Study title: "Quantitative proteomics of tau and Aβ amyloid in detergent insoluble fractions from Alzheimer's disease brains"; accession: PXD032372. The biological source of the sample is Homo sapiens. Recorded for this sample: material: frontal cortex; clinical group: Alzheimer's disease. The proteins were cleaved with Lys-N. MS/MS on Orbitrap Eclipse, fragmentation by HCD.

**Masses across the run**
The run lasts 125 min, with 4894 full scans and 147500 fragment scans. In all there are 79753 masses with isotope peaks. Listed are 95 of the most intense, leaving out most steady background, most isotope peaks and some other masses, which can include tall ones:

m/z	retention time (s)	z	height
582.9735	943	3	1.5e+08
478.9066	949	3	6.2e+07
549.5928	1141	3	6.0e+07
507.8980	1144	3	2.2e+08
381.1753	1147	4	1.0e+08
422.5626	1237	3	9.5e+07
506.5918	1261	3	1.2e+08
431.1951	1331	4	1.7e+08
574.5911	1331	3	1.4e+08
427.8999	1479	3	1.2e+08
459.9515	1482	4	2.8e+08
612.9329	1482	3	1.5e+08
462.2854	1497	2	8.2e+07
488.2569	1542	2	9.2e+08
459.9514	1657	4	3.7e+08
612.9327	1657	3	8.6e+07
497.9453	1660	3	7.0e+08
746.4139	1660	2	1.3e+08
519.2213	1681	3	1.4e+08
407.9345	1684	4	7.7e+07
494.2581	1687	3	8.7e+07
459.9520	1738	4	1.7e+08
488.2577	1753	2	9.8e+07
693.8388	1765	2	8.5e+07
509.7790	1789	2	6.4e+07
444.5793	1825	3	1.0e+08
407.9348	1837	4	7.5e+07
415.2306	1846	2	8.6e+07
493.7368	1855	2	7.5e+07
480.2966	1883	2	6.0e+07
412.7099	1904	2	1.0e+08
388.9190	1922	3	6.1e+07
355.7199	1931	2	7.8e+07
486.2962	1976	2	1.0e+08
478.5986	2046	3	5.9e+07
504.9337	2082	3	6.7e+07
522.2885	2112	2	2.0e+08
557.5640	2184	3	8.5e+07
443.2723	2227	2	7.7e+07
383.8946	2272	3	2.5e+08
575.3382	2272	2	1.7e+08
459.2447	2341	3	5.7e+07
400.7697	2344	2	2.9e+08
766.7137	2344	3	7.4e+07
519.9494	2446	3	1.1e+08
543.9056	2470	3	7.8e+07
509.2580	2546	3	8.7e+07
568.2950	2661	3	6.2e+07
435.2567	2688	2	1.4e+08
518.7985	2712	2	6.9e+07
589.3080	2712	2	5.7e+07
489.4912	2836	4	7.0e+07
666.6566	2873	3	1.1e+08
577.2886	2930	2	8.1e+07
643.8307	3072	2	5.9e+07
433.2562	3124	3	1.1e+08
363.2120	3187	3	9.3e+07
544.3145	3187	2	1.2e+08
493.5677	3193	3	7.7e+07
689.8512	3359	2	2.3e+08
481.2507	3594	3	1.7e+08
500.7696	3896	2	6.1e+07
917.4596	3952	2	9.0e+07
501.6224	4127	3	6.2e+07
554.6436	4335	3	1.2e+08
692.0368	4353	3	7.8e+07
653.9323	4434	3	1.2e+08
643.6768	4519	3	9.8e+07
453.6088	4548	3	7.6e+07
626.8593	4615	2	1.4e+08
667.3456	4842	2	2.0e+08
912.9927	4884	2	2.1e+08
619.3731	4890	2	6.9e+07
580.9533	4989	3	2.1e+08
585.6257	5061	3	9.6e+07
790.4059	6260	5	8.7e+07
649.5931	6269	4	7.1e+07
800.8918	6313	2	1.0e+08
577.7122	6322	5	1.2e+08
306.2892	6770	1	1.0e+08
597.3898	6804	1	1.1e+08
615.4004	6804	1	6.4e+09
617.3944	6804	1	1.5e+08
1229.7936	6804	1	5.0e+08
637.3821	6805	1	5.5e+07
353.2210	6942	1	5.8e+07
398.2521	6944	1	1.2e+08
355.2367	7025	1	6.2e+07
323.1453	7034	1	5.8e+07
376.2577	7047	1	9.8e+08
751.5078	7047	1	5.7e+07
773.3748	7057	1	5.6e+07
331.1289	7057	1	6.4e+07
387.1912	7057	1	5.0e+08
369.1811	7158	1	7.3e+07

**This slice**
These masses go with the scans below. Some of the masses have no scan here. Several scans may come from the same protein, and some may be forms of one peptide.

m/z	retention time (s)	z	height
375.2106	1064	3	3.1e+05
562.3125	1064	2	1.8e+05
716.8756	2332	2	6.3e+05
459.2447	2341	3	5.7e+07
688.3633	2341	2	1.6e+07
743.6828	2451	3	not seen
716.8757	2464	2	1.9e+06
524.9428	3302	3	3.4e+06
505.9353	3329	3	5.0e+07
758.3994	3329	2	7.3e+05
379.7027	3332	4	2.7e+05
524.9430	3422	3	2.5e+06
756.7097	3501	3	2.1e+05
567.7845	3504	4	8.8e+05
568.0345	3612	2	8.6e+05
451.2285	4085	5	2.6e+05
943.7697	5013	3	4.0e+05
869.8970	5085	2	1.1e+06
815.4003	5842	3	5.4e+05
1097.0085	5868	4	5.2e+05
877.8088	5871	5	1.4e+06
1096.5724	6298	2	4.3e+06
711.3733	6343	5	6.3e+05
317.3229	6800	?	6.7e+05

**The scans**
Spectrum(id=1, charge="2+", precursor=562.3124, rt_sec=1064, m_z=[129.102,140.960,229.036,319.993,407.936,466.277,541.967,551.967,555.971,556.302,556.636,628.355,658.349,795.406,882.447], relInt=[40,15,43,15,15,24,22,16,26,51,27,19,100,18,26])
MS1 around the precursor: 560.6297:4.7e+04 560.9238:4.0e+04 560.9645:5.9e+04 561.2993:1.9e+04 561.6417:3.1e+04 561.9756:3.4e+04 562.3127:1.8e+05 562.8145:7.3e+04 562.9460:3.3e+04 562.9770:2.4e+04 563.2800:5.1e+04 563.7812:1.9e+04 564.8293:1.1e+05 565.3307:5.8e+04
Plausible peptides:
  KLSHPTTSRP, 0.90
From: SH3 domain-containing kinase-binding protein 1 (SH3KBP1, Q96B97)
Fragment assignments: 658.349 [y6], 795.406 [y7], 882.447 [y8], 466.277 [b4]

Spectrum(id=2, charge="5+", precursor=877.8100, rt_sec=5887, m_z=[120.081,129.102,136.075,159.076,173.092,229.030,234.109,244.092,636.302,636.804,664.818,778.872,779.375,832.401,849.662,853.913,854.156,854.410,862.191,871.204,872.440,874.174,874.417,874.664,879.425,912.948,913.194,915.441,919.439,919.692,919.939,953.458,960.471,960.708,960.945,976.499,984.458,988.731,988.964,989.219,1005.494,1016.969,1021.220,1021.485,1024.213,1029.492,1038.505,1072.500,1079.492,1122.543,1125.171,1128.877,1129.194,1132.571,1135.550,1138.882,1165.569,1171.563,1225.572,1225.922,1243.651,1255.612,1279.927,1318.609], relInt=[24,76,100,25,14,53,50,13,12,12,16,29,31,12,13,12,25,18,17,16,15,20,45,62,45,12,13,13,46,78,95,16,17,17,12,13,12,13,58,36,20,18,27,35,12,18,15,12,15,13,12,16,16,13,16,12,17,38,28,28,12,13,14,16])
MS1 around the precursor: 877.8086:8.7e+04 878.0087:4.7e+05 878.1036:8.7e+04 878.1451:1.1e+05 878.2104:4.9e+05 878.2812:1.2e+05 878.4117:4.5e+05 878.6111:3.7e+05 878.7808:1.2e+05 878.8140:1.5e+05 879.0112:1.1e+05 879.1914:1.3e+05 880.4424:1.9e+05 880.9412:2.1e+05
Plausible peptides:
  KFWEVISDEHGIDPTGTYHGDSDLQLDRISVYYNEATGG, 0.90
From: Tubulin beta chain (TUBB, P07437)
Fragment assignments: 234.109 [y3], 779.375 [y14^2], 1005.494 [b8], 636.302 [b10^2], 664.818 [b11^2], 778.872 [b13^2], 1038.505 [b18^2], 1135.550 [b20^2], 1225.572 [b32^3], 1279.927 [b33^3], 1029.492 [b18-18^2], 874.417 [p-17^5], 120.081 [Imm-F], 136.075 [Imm-Y], 636.804 [b10^2 iso1]

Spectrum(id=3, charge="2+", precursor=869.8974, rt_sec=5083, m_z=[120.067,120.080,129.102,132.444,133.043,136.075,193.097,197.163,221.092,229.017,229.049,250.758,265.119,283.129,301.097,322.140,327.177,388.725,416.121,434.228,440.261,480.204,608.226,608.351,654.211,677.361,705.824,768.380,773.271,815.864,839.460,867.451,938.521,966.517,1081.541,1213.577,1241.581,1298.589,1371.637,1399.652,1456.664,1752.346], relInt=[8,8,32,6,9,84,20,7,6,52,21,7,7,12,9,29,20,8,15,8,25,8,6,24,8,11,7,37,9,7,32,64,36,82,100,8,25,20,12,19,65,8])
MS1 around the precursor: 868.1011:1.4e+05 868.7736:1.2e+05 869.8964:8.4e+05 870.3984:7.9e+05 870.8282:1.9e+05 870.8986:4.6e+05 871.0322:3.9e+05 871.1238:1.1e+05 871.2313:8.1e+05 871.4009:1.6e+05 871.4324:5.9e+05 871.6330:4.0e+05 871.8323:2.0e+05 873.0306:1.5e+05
Plausible peptides:
  [+42.0106]-AGRLPAC[+57.0215]VVDC[+57.0215]GTGYT, 0.99
From: Actin-related protein 3 (ACTR3, P61158)
Fragment assignments: 120.067 [y1], 283.129 [y2], 773.271 [y7], 327.177 [b3], 440.261 [b4], 608.351 [b6], 768.380 [b7], 867.451 [b8], 434.228 [b8^2], 966.517 [b9], 1081.541 [b10], 1241.581 [b11], 1298.589 [b12], 1399.652 [b13], 1456.664 [b14], 265.119 [y2-18], 322.140 [y3-18], 480.204 [y5-18], 839.460 [a8], 938.521 [a9], 1213.577 [a11], 193.097 [int(GY-28)], 221.092 [int(GY)], 133.043 [Imm-C(cam)], 136.075 [Imm-Y]

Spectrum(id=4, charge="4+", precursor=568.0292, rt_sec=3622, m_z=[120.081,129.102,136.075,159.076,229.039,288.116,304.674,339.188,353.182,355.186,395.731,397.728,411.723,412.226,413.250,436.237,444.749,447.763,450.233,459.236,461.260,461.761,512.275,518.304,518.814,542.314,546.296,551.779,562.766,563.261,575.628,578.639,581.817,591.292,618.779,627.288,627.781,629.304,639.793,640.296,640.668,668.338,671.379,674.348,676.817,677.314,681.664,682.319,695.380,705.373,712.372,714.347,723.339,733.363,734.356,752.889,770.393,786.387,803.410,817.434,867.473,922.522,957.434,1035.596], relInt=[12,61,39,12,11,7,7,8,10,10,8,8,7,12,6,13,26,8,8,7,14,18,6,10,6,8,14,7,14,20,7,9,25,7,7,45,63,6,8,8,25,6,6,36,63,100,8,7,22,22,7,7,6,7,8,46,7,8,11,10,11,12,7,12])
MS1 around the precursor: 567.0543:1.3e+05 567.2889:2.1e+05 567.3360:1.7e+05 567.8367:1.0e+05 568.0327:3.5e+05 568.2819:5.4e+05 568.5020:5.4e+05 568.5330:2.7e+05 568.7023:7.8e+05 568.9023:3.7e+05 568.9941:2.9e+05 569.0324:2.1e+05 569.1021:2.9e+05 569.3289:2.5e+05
Plausible peptides:
  KVKEGM[+15.9949]NIVEAMERFGSRN[+0.9840]G, 0.60
  KVKEGM[+15.9949]N[+0.9840]IVEAMERFGSRNG, 0.20
The peaks do not settle the modification site.
From: Peptidyl-prolyl cis-trans isomerase A (PPIA, P62937)
Fragment assignments (first sequence): 563.261 [y10^2], 627.781 [y11^2], 677.314 [y12^2], 957.434 [y17^2], 714.347 [y19^3], 803.410 [b7], 339.188 [b9^3], 618.779 [y11-18^2], 786.387 [b7-17], 450.233 [b8-17^2], 120.081 [Imm-F]

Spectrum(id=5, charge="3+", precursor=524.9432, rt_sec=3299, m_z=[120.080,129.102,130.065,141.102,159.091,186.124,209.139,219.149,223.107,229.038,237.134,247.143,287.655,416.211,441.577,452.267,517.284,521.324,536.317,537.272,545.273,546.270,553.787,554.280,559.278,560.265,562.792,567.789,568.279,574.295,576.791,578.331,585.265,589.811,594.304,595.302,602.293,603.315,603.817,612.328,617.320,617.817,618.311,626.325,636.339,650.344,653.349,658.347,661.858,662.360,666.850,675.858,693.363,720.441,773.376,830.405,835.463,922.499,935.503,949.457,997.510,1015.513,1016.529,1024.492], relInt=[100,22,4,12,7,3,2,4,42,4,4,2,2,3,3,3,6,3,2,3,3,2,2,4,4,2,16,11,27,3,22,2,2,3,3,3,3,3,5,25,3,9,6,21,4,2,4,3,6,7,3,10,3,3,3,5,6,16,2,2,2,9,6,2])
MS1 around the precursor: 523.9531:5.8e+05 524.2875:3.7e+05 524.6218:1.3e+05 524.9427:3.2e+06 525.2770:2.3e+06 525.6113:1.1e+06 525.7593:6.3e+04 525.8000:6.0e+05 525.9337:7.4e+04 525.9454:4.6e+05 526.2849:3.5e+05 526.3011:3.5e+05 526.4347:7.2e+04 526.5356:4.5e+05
Plausible peptides:
  KTE[+57.0215]WLDGKHVVFG, 0.30
  [+57.0215]-KTEWLDGKHVVFG, 0.25
  K[+57.0215]TEWLDGKHVVFG, 0.10
  KTEWLDGK[+57.0215]HVVFG, 0.05
The peaks do not settle the modification site.
From: Peptidyl-prolyl cis-trans isomerase A (PPIA, P62937), if the peptide is right
Fragment assignments (first sequence): 223.107 [y2], 416.211 [b3], 602.293 [b4], 830.405 [b6], 1015.513 [b8], 576.791 [b9^2], 626.325 [b10^2], 675.858 [b11^2], 585.265 [b4-17], 997.510 [b8-18], 567.789 [b9-18^2], 568.279 [b9-17^2], 617.320 [b10-18^2], 617.817 [b10-17^2], 666.850 [b11-18^2], 574.295 [a4], 186.124 [int(GK)], 209.139 [int(HV-28)], 219.149 [int(VF-28)], 237.134 [int(HV)], 247.143 [int(VF)], 120.080 [Imm-F], 159.091 [Imm-W]

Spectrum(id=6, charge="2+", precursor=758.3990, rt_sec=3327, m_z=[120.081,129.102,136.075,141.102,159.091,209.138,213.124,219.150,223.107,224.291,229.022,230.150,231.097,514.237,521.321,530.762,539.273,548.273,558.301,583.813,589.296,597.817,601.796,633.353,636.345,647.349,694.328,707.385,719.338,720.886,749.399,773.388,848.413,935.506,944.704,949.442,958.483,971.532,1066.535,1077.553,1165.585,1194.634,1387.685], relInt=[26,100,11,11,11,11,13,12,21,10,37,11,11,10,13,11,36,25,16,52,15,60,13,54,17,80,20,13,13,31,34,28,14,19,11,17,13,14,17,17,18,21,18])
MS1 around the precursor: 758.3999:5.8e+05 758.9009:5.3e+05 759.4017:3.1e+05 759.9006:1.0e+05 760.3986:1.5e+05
Plausible peptides:
  KTEWLDGKHVVFG, 0.99
From: Peptidyl-prolyl cis-trans isomerase A (PPIA, P62937)
Fragment assignments: 223.107 [y2], 558.301 [y5], 971.532 [y9], 1387.685 [y12], 230.150 [b2], 773.388 [b6], 958.483 [b8], 548.273 [b9^2], 1194.634 [b10], 597.817 [b10^2], 647.349 [b11^2], 720.886 [b12^2], 213.124 [b2-17], 1077.553 [b9-18], 539.273 [b9-18^2], 589.296 [b10-17^2], 749.399 [p-18^2], 231.097 [int(TE)], 120.081 [Imm-F], 159.091 [Imm-W]

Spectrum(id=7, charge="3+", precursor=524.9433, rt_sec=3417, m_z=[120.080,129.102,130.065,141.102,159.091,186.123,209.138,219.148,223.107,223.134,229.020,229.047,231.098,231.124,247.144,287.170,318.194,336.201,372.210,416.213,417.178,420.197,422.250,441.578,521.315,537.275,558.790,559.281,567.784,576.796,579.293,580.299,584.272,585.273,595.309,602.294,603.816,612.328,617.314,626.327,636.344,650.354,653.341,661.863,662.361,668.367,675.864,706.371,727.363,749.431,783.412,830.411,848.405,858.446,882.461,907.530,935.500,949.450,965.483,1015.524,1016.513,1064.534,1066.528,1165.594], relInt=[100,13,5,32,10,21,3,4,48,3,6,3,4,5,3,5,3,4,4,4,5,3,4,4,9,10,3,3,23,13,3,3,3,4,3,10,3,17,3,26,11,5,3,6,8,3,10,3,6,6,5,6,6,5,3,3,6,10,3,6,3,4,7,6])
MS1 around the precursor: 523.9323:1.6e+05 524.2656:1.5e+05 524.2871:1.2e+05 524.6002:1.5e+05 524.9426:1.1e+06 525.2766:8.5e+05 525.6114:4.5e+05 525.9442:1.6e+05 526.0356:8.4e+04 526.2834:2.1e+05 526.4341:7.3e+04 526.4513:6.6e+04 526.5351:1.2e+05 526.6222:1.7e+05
Relative to scan 6, this peptide measures about 57.02 Da heavier. Recurring here: scan 6's y2. Shifted by that mass, divided by the ion's charge: that scan's b2 to 287.170, b6 to 830.411, b8 to 1015.524, b9^2 to 576.796, b10^2 to 626.327.
Plausible peptides:
  [+57.0215]-KTEWLDGKHVVFG, 0.55
  K[+57.0215]TEWLDGKHVVFG, 0.30
The peaks do not settle the modification site.
From: Peptidyl-prolyl cis-trans isomerase A (PPIA, P62937)
Fragment assignments (first sequence): 223.107 [y2], 372.210 [y7^2], 858.446 [y8], 186.123 [b1], 287.170 [b2], 416.213 [b3], 602.294 [b4], 830.411 [b6], 1015.524 [b8], 576.796 [b9^2], 626.327 [b10^2], 675.864 [b11^2], 584.272 [b4-18], 585.273 [b4-17], 567.784 [b9-18^2], 617.314 [b10-18^2], 219.148 [int(VF-28)], 231.098 [int(TE)], 247.144 [int(VF)], 336.201 [int(HVV)], 417.178 [int(TEW)], 422.250 [int(GKHV)], 120.080 [Imm-F], 159.091 [Imm-W]

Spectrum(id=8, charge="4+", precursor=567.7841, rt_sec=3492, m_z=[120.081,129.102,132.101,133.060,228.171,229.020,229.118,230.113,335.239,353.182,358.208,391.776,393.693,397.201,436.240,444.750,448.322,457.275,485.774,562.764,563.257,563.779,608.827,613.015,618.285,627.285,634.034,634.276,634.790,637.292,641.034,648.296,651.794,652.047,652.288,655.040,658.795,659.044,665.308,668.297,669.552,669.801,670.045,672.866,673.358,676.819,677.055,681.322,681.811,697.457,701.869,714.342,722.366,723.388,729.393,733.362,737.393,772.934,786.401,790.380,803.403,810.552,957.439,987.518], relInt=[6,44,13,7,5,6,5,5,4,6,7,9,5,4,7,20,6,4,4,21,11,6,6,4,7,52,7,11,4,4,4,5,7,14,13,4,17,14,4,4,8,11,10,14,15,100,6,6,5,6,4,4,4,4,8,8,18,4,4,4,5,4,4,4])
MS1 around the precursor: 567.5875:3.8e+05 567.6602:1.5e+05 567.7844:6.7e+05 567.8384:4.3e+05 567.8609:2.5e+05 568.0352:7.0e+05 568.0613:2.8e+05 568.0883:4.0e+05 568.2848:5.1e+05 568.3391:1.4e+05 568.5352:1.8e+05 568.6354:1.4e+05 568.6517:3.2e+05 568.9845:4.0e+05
Plausible peptides:
  KVKEGM[+15.9949]NIVEAMERFGSRNG, 0.90
From: Peptidyl-prolyl cis-trans isomerase A (PPIA, P62937)
Fragment assignments: 397.201 [y7^2], 562.764 [y10^2], 627.285 [y11^2], 676.819 [y12^2], 733.362 [y13^2], 790.380 [y14^2], 228.171 [b2], 803.403 [b7], 618.285 [y11-18^2], 393.693 [b7-17^2], 120.081 [Imm-F]

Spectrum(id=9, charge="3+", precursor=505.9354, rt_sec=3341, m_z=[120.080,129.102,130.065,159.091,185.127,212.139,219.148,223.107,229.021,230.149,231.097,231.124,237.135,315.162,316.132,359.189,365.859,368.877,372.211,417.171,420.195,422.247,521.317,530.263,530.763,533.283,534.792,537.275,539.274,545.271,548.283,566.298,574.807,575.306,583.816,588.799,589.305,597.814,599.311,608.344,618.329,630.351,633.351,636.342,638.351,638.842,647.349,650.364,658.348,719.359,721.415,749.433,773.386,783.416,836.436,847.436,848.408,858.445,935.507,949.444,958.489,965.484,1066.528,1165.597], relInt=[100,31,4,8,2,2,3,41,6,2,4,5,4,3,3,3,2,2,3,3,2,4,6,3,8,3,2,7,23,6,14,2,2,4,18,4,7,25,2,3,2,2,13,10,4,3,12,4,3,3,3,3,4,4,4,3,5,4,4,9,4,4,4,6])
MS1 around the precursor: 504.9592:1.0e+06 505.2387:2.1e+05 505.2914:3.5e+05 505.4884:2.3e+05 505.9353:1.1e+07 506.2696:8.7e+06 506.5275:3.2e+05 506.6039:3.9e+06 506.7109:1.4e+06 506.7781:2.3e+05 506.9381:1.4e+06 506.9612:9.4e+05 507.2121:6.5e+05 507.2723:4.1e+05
Same neutral mass as scan 6, at another charge and at about the same time. Shared peaks include scan 6's b2, b6, b8, b9^2, b10^2, b11^2 and y2.
Plausible peptides:
  KTEWLDGKHVVFG, 0.99
From: Peptidyl-prolyl cis-trans isomerase A (PPIA, P62937)
Fragment assignments: 223.107 [y2], 372.211 [y7^2], 858.445 [y8], 230.149 [b2], 359.189 [b3], 545.271 [b4], 658.348 [b5], 773.386 [b6], 958.489 [b8], 548.283 [b9^2], 597.814 [b10^2], 647.349 [b11^2], 212.139 [b2-18], 539.274 [b9-18^2], 589.305 [b10-17^2], 638.351 [b11-18^2], 638.842 [b11-17^2], 231.097 [int(TE)], 237.135 [int(HV)], 422.247 [int(GKHV)], 120.080 [Imm-F], 159.091 [Imm-W]

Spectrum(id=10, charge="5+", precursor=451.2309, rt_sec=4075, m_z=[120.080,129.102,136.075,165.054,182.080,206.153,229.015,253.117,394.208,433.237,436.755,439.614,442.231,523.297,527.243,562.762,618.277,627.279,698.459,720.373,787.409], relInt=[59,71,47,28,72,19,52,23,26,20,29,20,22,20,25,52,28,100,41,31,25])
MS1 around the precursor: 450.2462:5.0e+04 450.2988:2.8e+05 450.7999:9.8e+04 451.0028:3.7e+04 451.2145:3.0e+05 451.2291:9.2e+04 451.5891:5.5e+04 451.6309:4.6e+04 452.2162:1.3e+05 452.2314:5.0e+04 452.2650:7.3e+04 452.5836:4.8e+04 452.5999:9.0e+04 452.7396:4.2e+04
Compared with scan 8, this peptide measures about 15.99 Da lighter. Recurring here: scan 8's y10^2 and y11^2. Moved by the same mass: that scan's b7 to 787.409.
Plausible peptides:
  KVKEGMNIVEAMERFGSRNG, 0.60
From: Peptidyl-prolyl cis-trans isomerase A (PPIA, P62937), if the peptide is right
Fragment assignments: 527.243 [y9^2], 562.762 [y10^2], 627.279 [y11^2], 787.409 [b7], 394.208 [b7^2], 618.277 [y11-18^2], 442.231 [b8-17^2], 120.080 [Imm-F]

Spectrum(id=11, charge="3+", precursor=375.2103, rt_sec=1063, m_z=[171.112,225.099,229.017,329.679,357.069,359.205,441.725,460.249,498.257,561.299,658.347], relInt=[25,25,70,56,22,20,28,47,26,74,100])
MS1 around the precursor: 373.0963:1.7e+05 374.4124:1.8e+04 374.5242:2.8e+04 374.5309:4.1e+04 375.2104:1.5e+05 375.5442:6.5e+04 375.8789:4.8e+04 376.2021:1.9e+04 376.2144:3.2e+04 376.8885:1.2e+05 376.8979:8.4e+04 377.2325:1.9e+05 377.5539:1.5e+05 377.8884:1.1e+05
Plausible peptides:
  KLSHPTTSRP, 0.99
From: SH3 domain-containing kinase-binding protein 1 (SH3KBP1, Q96B97)
Fragment assignments: 359.205 [y3], 460.249 [y4], 561.299 [y5], 658.347 [y6], 329.679 [y6^2], 441.725 [y8^2], 225.099 [int(SH)]

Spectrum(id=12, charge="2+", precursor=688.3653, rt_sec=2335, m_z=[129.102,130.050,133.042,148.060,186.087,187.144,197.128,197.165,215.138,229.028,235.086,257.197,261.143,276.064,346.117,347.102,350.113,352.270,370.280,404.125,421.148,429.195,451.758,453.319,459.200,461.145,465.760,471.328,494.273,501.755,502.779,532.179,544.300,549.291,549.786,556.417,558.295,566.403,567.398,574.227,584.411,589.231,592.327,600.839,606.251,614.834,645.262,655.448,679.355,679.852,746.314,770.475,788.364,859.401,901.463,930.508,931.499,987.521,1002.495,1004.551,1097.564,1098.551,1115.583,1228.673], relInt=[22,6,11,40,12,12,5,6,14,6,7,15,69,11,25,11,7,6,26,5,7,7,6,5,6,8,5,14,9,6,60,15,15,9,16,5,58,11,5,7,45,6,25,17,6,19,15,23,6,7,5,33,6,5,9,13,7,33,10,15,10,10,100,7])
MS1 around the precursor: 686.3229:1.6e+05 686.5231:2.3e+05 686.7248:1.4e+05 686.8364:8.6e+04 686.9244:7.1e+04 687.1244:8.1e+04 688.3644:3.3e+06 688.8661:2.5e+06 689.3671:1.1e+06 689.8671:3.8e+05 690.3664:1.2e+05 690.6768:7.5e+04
Plausible peptides:
  KKITIADC[+57.0215]GQLE, 0.99
From: Peptidyl-prolyl cis-trans isomerase A (PPIA, P62937)
Fragment assignments: 148.060 [y1], 261.143 [y2], 606.251 [y5], 257.197 [b2], 370.280 [b3], 471.328 [b4], 584.411 [b5], 655.448 [b6], 770.475 [b7], 930.508 [b8], 465.760 [b8^2], 987.521 [b9], 494.273 [b9^2], 1115.583 [b10], 558.295 [b10^2], 1228.673 [b11], 614.834 [b11^2], 130.050 [y1-18], 429.195 [y4-17], 589.231 [y5-17], 352.270 [b3-18], 453.319 [b4-18], 566.403 [b5-18], 1097.564 [b10-18], 1098.551 [b10-17], 549.291 [b10-18^2], 549.786 [b10-17^2], 556.417 [a5], 679.355 [p-18^2], 679.852 [p-17^2], 186.087 [int(GQ)], 187.144 [int(IT-28)], 197.128 [int(IT-18)], 215.138 [int(IT)], 276.064 [int(DC[+57.0215])], 346.117 [int(C[+57.0215]GQ)], 347.102 [int(ADC[+57.0215])], 404.125 [int(ADC[+57.0215]G)], 459.200 [int(C[+57.0215]GQL)], 461.145 [int(DC[+57.0215]GQ)], 133.042 [Imm-C(cam)]

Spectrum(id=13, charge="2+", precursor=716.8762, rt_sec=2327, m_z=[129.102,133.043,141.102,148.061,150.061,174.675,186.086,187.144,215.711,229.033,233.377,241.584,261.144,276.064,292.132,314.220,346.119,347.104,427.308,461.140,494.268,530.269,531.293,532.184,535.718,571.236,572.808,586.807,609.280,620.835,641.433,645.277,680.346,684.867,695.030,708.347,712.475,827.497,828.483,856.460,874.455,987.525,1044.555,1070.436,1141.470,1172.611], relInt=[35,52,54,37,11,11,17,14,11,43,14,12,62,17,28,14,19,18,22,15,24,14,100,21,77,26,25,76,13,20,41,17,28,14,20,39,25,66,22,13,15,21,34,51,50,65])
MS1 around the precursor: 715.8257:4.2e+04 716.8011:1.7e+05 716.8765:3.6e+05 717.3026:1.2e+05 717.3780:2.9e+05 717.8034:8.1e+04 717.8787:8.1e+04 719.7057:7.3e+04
Against scan 12, the neutral mass is about 57.02 Da heavier. The peaks in common include scan 12's y1 and y2. Shifted by that mass: scan 12's b2 to 314.220, b3 to 427.308, b5 to 641.433, b6 to 712.475, b7 to 827.497.
Plausible peptides:
  KK[+57.0215]ITIADC[+57.0215]GQLE, 0.55
  [+57.0215]-KKITIADC[+57.0215]GQLE, 0.15
The peaks do not settle the modification site.
From: Peptidyl-prolyl cis-trans isomerase A (PPIA, P62937), if the peptide is right
Fragment assignments (first sequence): 148.061 [y1], 261.144 [y2], 314.220 [b2], 427.308 [b3], 641.433 [b5], 712.475 [b6], 827.497 [b7], 987.525 [b8], 494.268 [b8^2], 1044.555 [b9], 1172.611 [b10], 586.807 [b10^2], 346.119 [int(C[+57.0215]GQ)], 347.104 [int(ADC[+57.0215])], 133.043 [Imm-C(cam)]

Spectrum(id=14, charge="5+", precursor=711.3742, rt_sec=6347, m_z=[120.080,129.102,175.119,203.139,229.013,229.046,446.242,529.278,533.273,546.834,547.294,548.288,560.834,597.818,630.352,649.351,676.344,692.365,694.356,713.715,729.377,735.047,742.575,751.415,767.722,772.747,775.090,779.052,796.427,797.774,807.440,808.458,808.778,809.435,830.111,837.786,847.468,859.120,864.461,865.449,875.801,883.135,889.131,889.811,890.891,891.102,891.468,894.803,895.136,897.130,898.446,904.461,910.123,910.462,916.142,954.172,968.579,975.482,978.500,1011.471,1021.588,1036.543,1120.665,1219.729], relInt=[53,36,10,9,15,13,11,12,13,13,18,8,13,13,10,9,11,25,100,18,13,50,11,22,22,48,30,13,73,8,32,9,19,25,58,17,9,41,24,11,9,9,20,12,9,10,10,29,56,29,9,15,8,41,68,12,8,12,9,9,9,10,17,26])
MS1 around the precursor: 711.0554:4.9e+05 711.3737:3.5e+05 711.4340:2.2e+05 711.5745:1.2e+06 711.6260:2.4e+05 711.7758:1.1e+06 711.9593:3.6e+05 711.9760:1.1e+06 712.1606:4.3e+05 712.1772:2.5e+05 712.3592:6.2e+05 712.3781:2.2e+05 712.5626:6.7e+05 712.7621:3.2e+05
Plausible peptides:
  KM[+15.9949]AVTFIGNSTAIQELFKRISEQFTAM[+15.9949]FRR, 0.90
From: Tubulin beta chain (TUBB, P07437)
Fragment assignments: 175.119 [y1], 649.351 [y15^3], 692.365 [y16^3], 735.047 [y17^3], 772.747 [y18^3], 796.427 [y19^3], 830.111 [y20^3], 859.120 [y21^3], 897.130 [y22^3], 916.142 [y23^3], 1036.543 [y26^3], 446.242 [b4], 547.294 [b5], 694.356 [b6], 807.440 [b7], 864.461 [b8], 978.500 [b9], 533.273 [b10^2], 529.278 [b5-18], 676.344 [b6-18], 120.080 [Imm-F]

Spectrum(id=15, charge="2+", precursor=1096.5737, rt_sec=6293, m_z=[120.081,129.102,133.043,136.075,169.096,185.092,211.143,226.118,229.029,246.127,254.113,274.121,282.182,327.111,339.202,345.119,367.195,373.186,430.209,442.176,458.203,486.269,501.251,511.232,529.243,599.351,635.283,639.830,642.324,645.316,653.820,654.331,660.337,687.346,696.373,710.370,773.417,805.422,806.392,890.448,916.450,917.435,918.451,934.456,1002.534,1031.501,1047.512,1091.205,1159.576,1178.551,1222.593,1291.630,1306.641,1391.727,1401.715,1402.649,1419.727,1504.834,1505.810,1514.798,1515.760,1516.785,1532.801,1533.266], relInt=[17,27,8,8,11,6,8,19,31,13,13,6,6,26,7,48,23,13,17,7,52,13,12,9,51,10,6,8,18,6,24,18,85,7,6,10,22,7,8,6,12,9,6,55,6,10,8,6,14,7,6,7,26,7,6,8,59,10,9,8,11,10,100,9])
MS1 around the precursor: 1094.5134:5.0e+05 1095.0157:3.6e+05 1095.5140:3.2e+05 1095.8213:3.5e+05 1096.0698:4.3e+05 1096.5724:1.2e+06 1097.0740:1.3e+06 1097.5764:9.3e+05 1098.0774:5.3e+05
Plausible peptides:
  KLGYAGNTEPQFIIPSC[+57.0215]IAI, 0.90
From: Actin-related protein 3 (ACTR3, P61158) (or a close relative)
Fragment assignments: 660.337 [y6], 773.417 [y7], 805.422 [b8], 934.456 [b9], 1031.501 [b10], 1159.576 [b11], 1306.641 [b12], 653.820 [b12^2], 1419.727 [b13], 710.370 [b13^2], 1532.801 [b14], 642.324 [y6-18], 282.182 [b3-17], 687.346 [b7-17], 916.450 [b9-18], 917.435 [b9-17], 645.316 [b12-17^2], 1401.715 [b13-18], 1514.798 [b14-18], 1515.760 [b14-17], 1391.727 [a13], 185.092 [int(PS)], 211.143 [int(IP)], 226.118 [int(PQ)], 246.127 [int(C[+57.0215]I-28)], 274.121 [int(C[+57.0215]I)], 327.111 [int(PSC[+57.0215]-18)], 345.119 [int(PSC[+57.0215])], 373.186 [int(PQF)], 458.203 [int(IPSC[+57.0215])], 486.269 [int(PQFI)], 529.243 [int(PSC[+57.0215]IA)], 599.351 [int(PQFII)], 120.081 [Imm-F], 133.043 [Imm-C(cam)], 136.075 [Imm-Y]

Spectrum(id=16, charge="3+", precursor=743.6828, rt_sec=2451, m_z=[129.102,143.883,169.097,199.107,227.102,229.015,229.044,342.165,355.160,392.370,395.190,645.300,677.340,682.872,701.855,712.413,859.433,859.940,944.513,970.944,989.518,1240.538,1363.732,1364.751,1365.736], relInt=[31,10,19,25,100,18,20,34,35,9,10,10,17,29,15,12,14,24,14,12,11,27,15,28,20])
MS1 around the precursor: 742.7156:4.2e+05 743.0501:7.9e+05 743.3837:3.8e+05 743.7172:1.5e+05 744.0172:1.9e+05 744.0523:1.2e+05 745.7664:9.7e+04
Plausible peptides:
  KC[+57.0215]QIFPSKPVSREDQC[+57.0215]SY, 0.60
From: Protein cereblon (CRBN, Q96SW2), if the peptide is right
Fragment assignments: 1240.538 [y10], 970.944 [y16^2], 677.340 [b5], 989.518 [b8]

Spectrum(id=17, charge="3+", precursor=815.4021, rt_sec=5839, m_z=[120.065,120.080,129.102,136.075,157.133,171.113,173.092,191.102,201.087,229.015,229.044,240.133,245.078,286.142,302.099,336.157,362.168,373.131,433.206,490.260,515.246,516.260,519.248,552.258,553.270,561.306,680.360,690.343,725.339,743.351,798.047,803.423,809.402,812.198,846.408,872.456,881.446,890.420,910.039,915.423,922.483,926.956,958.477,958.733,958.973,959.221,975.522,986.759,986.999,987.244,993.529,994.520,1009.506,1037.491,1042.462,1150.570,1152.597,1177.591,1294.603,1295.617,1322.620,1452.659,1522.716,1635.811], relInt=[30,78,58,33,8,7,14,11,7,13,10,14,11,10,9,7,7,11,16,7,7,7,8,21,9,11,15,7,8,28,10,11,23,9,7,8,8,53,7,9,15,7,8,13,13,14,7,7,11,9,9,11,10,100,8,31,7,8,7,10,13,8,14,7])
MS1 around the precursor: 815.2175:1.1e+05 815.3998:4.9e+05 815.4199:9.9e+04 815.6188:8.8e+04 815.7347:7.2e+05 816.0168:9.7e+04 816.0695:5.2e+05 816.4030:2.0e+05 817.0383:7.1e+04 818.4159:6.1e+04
Plausible peptides:
  KGVDDLDFFIGDEAIEKPTYAT, 0.99
From: Actin-related protein 3 (ACTR3, P61158)
Fragment assignments: 120.065 [y1], 191.102 [y2], 552.258 [y5], 680.360 [y6], 809.402 [y7], 922.483 [y8], 993.529 [y9], 1294.603 [y12], 515.246 [b5], 743.351 [b7], 890.420 [b8], 1037.491 [b9], 519.248 [b9^2], 1150.570 [b10], 1322.620 [b12], 1522.716 [b14], 173.092 [y2-18], 336.157 [y3-18], 975.522 [y9-18], 553.270 [y10-17^2], 725.339 [b7-18], 171.113 [int(IG)], 201.087 [int(EA)], 245.078 [int(DE)], 302.099 [int(GDE)], 362.168 [int(PTY)], 373.131 [int(GDEA)], 433.206 [int(FIGD)], 490.260 [int(KPTY)], 120.080 [Imm-F], 136.075 [Imm-Y], 1295.617 [y12 iso1]

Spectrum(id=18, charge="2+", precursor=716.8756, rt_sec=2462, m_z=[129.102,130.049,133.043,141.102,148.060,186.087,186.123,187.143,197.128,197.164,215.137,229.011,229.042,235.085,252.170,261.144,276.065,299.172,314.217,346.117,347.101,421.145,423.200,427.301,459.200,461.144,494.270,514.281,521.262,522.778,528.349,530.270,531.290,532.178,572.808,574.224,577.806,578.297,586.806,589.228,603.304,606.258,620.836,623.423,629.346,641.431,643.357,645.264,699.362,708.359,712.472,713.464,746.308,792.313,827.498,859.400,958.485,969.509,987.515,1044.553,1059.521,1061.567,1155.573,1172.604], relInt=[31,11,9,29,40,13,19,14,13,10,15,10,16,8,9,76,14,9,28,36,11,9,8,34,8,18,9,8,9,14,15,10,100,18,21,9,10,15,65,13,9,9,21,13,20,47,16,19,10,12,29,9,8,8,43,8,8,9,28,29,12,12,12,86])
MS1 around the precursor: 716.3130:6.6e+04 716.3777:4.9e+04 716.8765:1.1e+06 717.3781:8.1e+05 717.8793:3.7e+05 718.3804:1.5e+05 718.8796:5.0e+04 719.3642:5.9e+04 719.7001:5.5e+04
Against scan 12, the neutral mass is about 57.02 Da heavier. The peaks in common include that scan's y1, y2 and y5. Moved by the same mass: that scan's b2 to 314.217, b3 to 427.301, b4 to 528.349, b5 to 641.431, b6 to 712.472.
Plausible peptides:
  [+57.0215]-KKITIADC[+57.0215]GQLE, 0.85
From: Peptidyl-prolyl cis-trans isomerase A (PPIA, P62937)
Fragment assignments: 148.060 [y1], 261.144 [y2], 606.258 [y5], 792.313 [y7], 186.123 [b1], 314.217 [b2], 427.301 [b3], 528.349 [b4], 641.431 [b5], 712.472 [b6], 827.498 [b7], 987.515 [b8], 494.270 [b8^2], 1044.553 [b9], 522.778 [b9^2], 1172.604 [b10], 586.806 [b10^2], 643.357 [b11^2], 130.049 [y1-18], 589.228 [y5-17], 623.423 [b5-18], 969.509 [b8-18], 1155.573 [b10-17], 577.806 [b10-18^2], 578.297 [b10-17^2], 708.359 [p-17^2], 186.087 [int(GQ)], 187.143 [int(IT-28)], 197.128 [int(IT-18)], 215.137 [int(IT)], 276.065 [int(DC[+57.0215])], 299.172 [int(GQL)], 346.117 [int(C[+57.0215]GQ)], 347.101 [int(ADC[+57.0215])], 459.200 [int(C[+57.0215]GQL)], 461.144 [int(DC[+57.0215]GQ)], 133.043 [Imm-C(cam)]

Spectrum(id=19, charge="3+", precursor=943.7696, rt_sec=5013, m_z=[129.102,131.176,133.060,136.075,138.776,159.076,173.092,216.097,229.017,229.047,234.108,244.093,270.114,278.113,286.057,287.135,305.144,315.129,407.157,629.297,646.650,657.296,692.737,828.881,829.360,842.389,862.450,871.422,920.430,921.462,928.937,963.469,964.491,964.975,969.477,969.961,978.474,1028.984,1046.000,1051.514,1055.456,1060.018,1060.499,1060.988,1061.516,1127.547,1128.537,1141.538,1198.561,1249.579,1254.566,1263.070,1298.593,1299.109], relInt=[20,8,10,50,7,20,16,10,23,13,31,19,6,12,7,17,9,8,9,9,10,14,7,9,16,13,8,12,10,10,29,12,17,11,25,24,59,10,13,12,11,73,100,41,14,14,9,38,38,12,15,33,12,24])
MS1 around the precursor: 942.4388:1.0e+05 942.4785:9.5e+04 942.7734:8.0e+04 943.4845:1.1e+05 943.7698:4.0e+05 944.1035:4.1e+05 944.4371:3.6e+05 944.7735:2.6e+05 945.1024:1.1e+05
Plausible peptides:
  PTGTYHGDSDLQLDRISVYYNEATGG, 0.90
From: Tubulin beta chain (TUBB, P07437)
Fragment assignments: 133.060 [y2], 234.108 [y3], 305.144 [y4], 657.296 [b6], 828.881 [b15^2], 928.937 [b17^2], 978.474 [b18^2], 1060.018 [b19^2], 1141.538 [b20^2], 1198.561 [b21^2], 1263.070 [b22^2], 1298.593 [b23^2], 216.097 [y3-18], 287.135 [y4-18], 920.430 [b17-17^2], 969.477 [b18-18^2], 969.961 [b18-17^2], 1254.566 [b22-17^2], 159.076 [int(TG)], 173.092 [int(AT)], 244.093 [int(NE)], 278.113 [int(YN)], 315.129 [int(NEA)], 407.157 [int(YNE)], 136.075 [Imm-Y]

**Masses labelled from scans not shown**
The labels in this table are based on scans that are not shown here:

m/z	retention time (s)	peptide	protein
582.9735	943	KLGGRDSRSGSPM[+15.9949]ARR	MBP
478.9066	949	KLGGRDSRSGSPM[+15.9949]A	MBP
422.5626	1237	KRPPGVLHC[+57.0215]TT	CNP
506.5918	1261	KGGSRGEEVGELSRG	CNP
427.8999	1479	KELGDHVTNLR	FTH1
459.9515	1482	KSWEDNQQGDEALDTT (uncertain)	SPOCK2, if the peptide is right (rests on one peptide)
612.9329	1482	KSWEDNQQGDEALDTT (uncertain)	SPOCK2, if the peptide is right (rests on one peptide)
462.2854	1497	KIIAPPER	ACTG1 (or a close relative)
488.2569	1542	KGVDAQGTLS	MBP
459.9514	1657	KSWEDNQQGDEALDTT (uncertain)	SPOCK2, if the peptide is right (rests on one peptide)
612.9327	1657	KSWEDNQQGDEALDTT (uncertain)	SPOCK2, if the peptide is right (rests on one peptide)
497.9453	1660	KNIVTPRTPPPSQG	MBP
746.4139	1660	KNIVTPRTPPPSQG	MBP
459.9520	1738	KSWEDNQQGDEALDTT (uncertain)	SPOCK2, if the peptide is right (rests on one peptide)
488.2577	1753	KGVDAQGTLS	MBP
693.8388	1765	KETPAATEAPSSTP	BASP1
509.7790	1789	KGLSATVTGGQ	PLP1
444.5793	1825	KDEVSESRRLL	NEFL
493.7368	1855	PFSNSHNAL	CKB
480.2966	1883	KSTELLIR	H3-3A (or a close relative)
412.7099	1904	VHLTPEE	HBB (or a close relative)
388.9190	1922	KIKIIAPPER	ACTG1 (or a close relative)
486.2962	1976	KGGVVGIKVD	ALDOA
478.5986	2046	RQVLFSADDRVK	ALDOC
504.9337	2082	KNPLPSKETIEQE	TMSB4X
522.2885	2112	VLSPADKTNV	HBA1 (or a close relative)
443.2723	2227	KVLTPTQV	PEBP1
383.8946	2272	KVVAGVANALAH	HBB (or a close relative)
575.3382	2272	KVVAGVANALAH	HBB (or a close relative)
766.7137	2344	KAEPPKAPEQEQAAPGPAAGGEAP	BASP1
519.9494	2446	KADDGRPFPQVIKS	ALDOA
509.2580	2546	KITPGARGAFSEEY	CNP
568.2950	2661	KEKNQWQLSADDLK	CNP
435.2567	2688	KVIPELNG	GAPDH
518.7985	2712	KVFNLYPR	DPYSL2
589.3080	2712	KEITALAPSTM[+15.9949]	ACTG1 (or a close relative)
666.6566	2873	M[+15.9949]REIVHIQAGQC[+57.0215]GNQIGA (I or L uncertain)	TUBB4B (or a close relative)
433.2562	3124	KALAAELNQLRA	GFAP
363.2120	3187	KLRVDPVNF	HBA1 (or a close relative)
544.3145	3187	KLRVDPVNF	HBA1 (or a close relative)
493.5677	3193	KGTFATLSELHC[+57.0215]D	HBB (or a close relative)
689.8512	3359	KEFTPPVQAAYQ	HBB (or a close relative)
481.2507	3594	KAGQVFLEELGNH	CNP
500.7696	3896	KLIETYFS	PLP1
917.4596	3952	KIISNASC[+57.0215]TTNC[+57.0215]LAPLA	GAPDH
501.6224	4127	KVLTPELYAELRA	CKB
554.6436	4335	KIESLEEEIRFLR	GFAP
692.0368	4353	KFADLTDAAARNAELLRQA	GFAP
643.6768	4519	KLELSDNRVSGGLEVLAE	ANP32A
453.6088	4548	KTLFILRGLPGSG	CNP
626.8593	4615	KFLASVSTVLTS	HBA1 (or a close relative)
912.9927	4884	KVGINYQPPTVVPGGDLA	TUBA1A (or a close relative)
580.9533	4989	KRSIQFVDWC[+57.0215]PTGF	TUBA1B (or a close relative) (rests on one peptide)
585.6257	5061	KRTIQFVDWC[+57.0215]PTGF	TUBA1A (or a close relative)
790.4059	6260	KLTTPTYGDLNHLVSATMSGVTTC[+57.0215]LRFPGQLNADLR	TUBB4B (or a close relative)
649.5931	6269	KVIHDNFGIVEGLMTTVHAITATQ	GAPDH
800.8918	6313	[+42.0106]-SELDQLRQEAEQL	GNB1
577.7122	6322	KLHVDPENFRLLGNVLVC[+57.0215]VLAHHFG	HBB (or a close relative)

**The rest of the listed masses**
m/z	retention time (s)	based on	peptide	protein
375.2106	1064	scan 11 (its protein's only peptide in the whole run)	KLSHPTTSRP	SH3KBP1 (rests on one peptide)
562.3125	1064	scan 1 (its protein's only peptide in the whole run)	KLSHPTTSRP	SH3KBP1 (rests on one peptide)
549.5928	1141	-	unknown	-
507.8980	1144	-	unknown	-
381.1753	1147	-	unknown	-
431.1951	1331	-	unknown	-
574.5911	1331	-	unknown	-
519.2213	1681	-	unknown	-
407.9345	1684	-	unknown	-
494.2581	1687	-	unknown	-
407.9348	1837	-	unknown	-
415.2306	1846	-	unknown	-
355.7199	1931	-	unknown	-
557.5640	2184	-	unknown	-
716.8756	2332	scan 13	KK[+57.0215]ITIADC[+57.0215]GQLE (uncertain)	PPIA, if the peptide is right
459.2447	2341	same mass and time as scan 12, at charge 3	KKITIADC[+57.0215]GQLE	PPIA
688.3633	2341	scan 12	KKITIADC[+57.0215]GQLE	PPIA
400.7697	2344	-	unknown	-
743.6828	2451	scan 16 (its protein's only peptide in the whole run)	KC[+57.0215]QIFPSKPVSREDQC[+57.0215]SY (uncertain)	CRBN, if the peptide is right (rests on one peptide)
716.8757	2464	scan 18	[+57.0215]-KKITIADC[+57.0215]GQLE	PPIA
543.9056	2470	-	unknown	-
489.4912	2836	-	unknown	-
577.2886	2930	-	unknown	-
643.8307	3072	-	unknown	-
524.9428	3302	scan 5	KTE[+57.0215]WLDGKHVVFG (only a guess)	PPIA, if the peptide is right
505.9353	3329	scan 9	KTEWLDGKHVVFG	PPIA
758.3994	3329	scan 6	KTEWLDGKHVVFG	PPIA
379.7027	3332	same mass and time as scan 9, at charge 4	KTEWLDGKHVVFG	PPIA
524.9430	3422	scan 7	[+57.0215]-KTEWLDGKHVVFG (site uncertain)	PPIA
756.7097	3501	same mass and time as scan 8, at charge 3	KVKEGM[+15.9949]NIVEAMERFGSRNG	PPIA
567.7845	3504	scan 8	KVKEGM[+15.9949]NIVEAMERFGSRNG	PPIA
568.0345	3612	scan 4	KVKEGM[+15.9949]NIVEAMERFGSRN[+0.9840]G (site uncertain)	PPIA
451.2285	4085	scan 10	KVKEGMNIVEAMERFGSRNG (uncertain)	PPIA, if the peptide is right
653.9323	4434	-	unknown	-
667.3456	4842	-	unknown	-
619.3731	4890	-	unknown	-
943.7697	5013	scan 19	PTGTYHGDSDLQLDRISVYYNEATGG	TUBB
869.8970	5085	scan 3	[+42.0106]-AGRLPAC[+57.0215]VVDC[+57.0215]GTGYT	ACTR3
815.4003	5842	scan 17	KGVDDLDFFIGDEAIEKPTYAT	ACTR3
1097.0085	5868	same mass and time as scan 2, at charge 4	KFWEVISDEHGIDPTGTYHGDSDLQLDRISVYYNEATGG	TUBB
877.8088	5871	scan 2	KFWEVISDEHGIDPTGTYHGDSDLQLDRISVYYNEATGG	TUBB
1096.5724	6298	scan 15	KLGYAGNTEPQFIIPSC[+57.0215]IAI	ACTR3 (or a close relative)
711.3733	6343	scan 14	KM[+15.9949]AVTFIGNSTAIQELFKRISEQFTAM[+15.9949]FRR	TUBB
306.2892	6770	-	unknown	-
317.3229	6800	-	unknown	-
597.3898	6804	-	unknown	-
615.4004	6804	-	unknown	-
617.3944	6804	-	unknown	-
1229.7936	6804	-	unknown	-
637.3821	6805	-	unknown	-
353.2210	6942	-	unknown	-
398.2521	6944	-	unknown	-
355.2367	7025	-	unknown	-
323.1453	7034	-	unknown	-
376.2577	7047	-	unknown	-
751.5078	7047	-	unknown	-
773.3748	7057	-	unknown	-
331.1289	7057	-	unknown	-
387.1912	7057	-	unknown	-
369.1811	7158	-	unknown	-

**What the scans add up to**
- Scans 2, 14 and 19: 3 peptides of Tubulin beta chain (TUBB, P07437). These scans cover residues 19-57 and 362-391 of its 444 residues.
- Scans 3, 15 and 17: 3 peptides of Actin-related protein 3 (ACTR3, P61158). These scans cover residues 2-37 and 53-74 of its 418 residues. 1 of the peptides could also come from a close relative.
- Scans 4, 6, 7, 8, 9, 12 and 18: 3 peptides of Peptidyl-prolyl cis-trans isomerase A (PPIA, P62937). These scans cover residues 118-150 and 154-165 of its 165 residues. Scans 5, 10 and 13 may belong here too.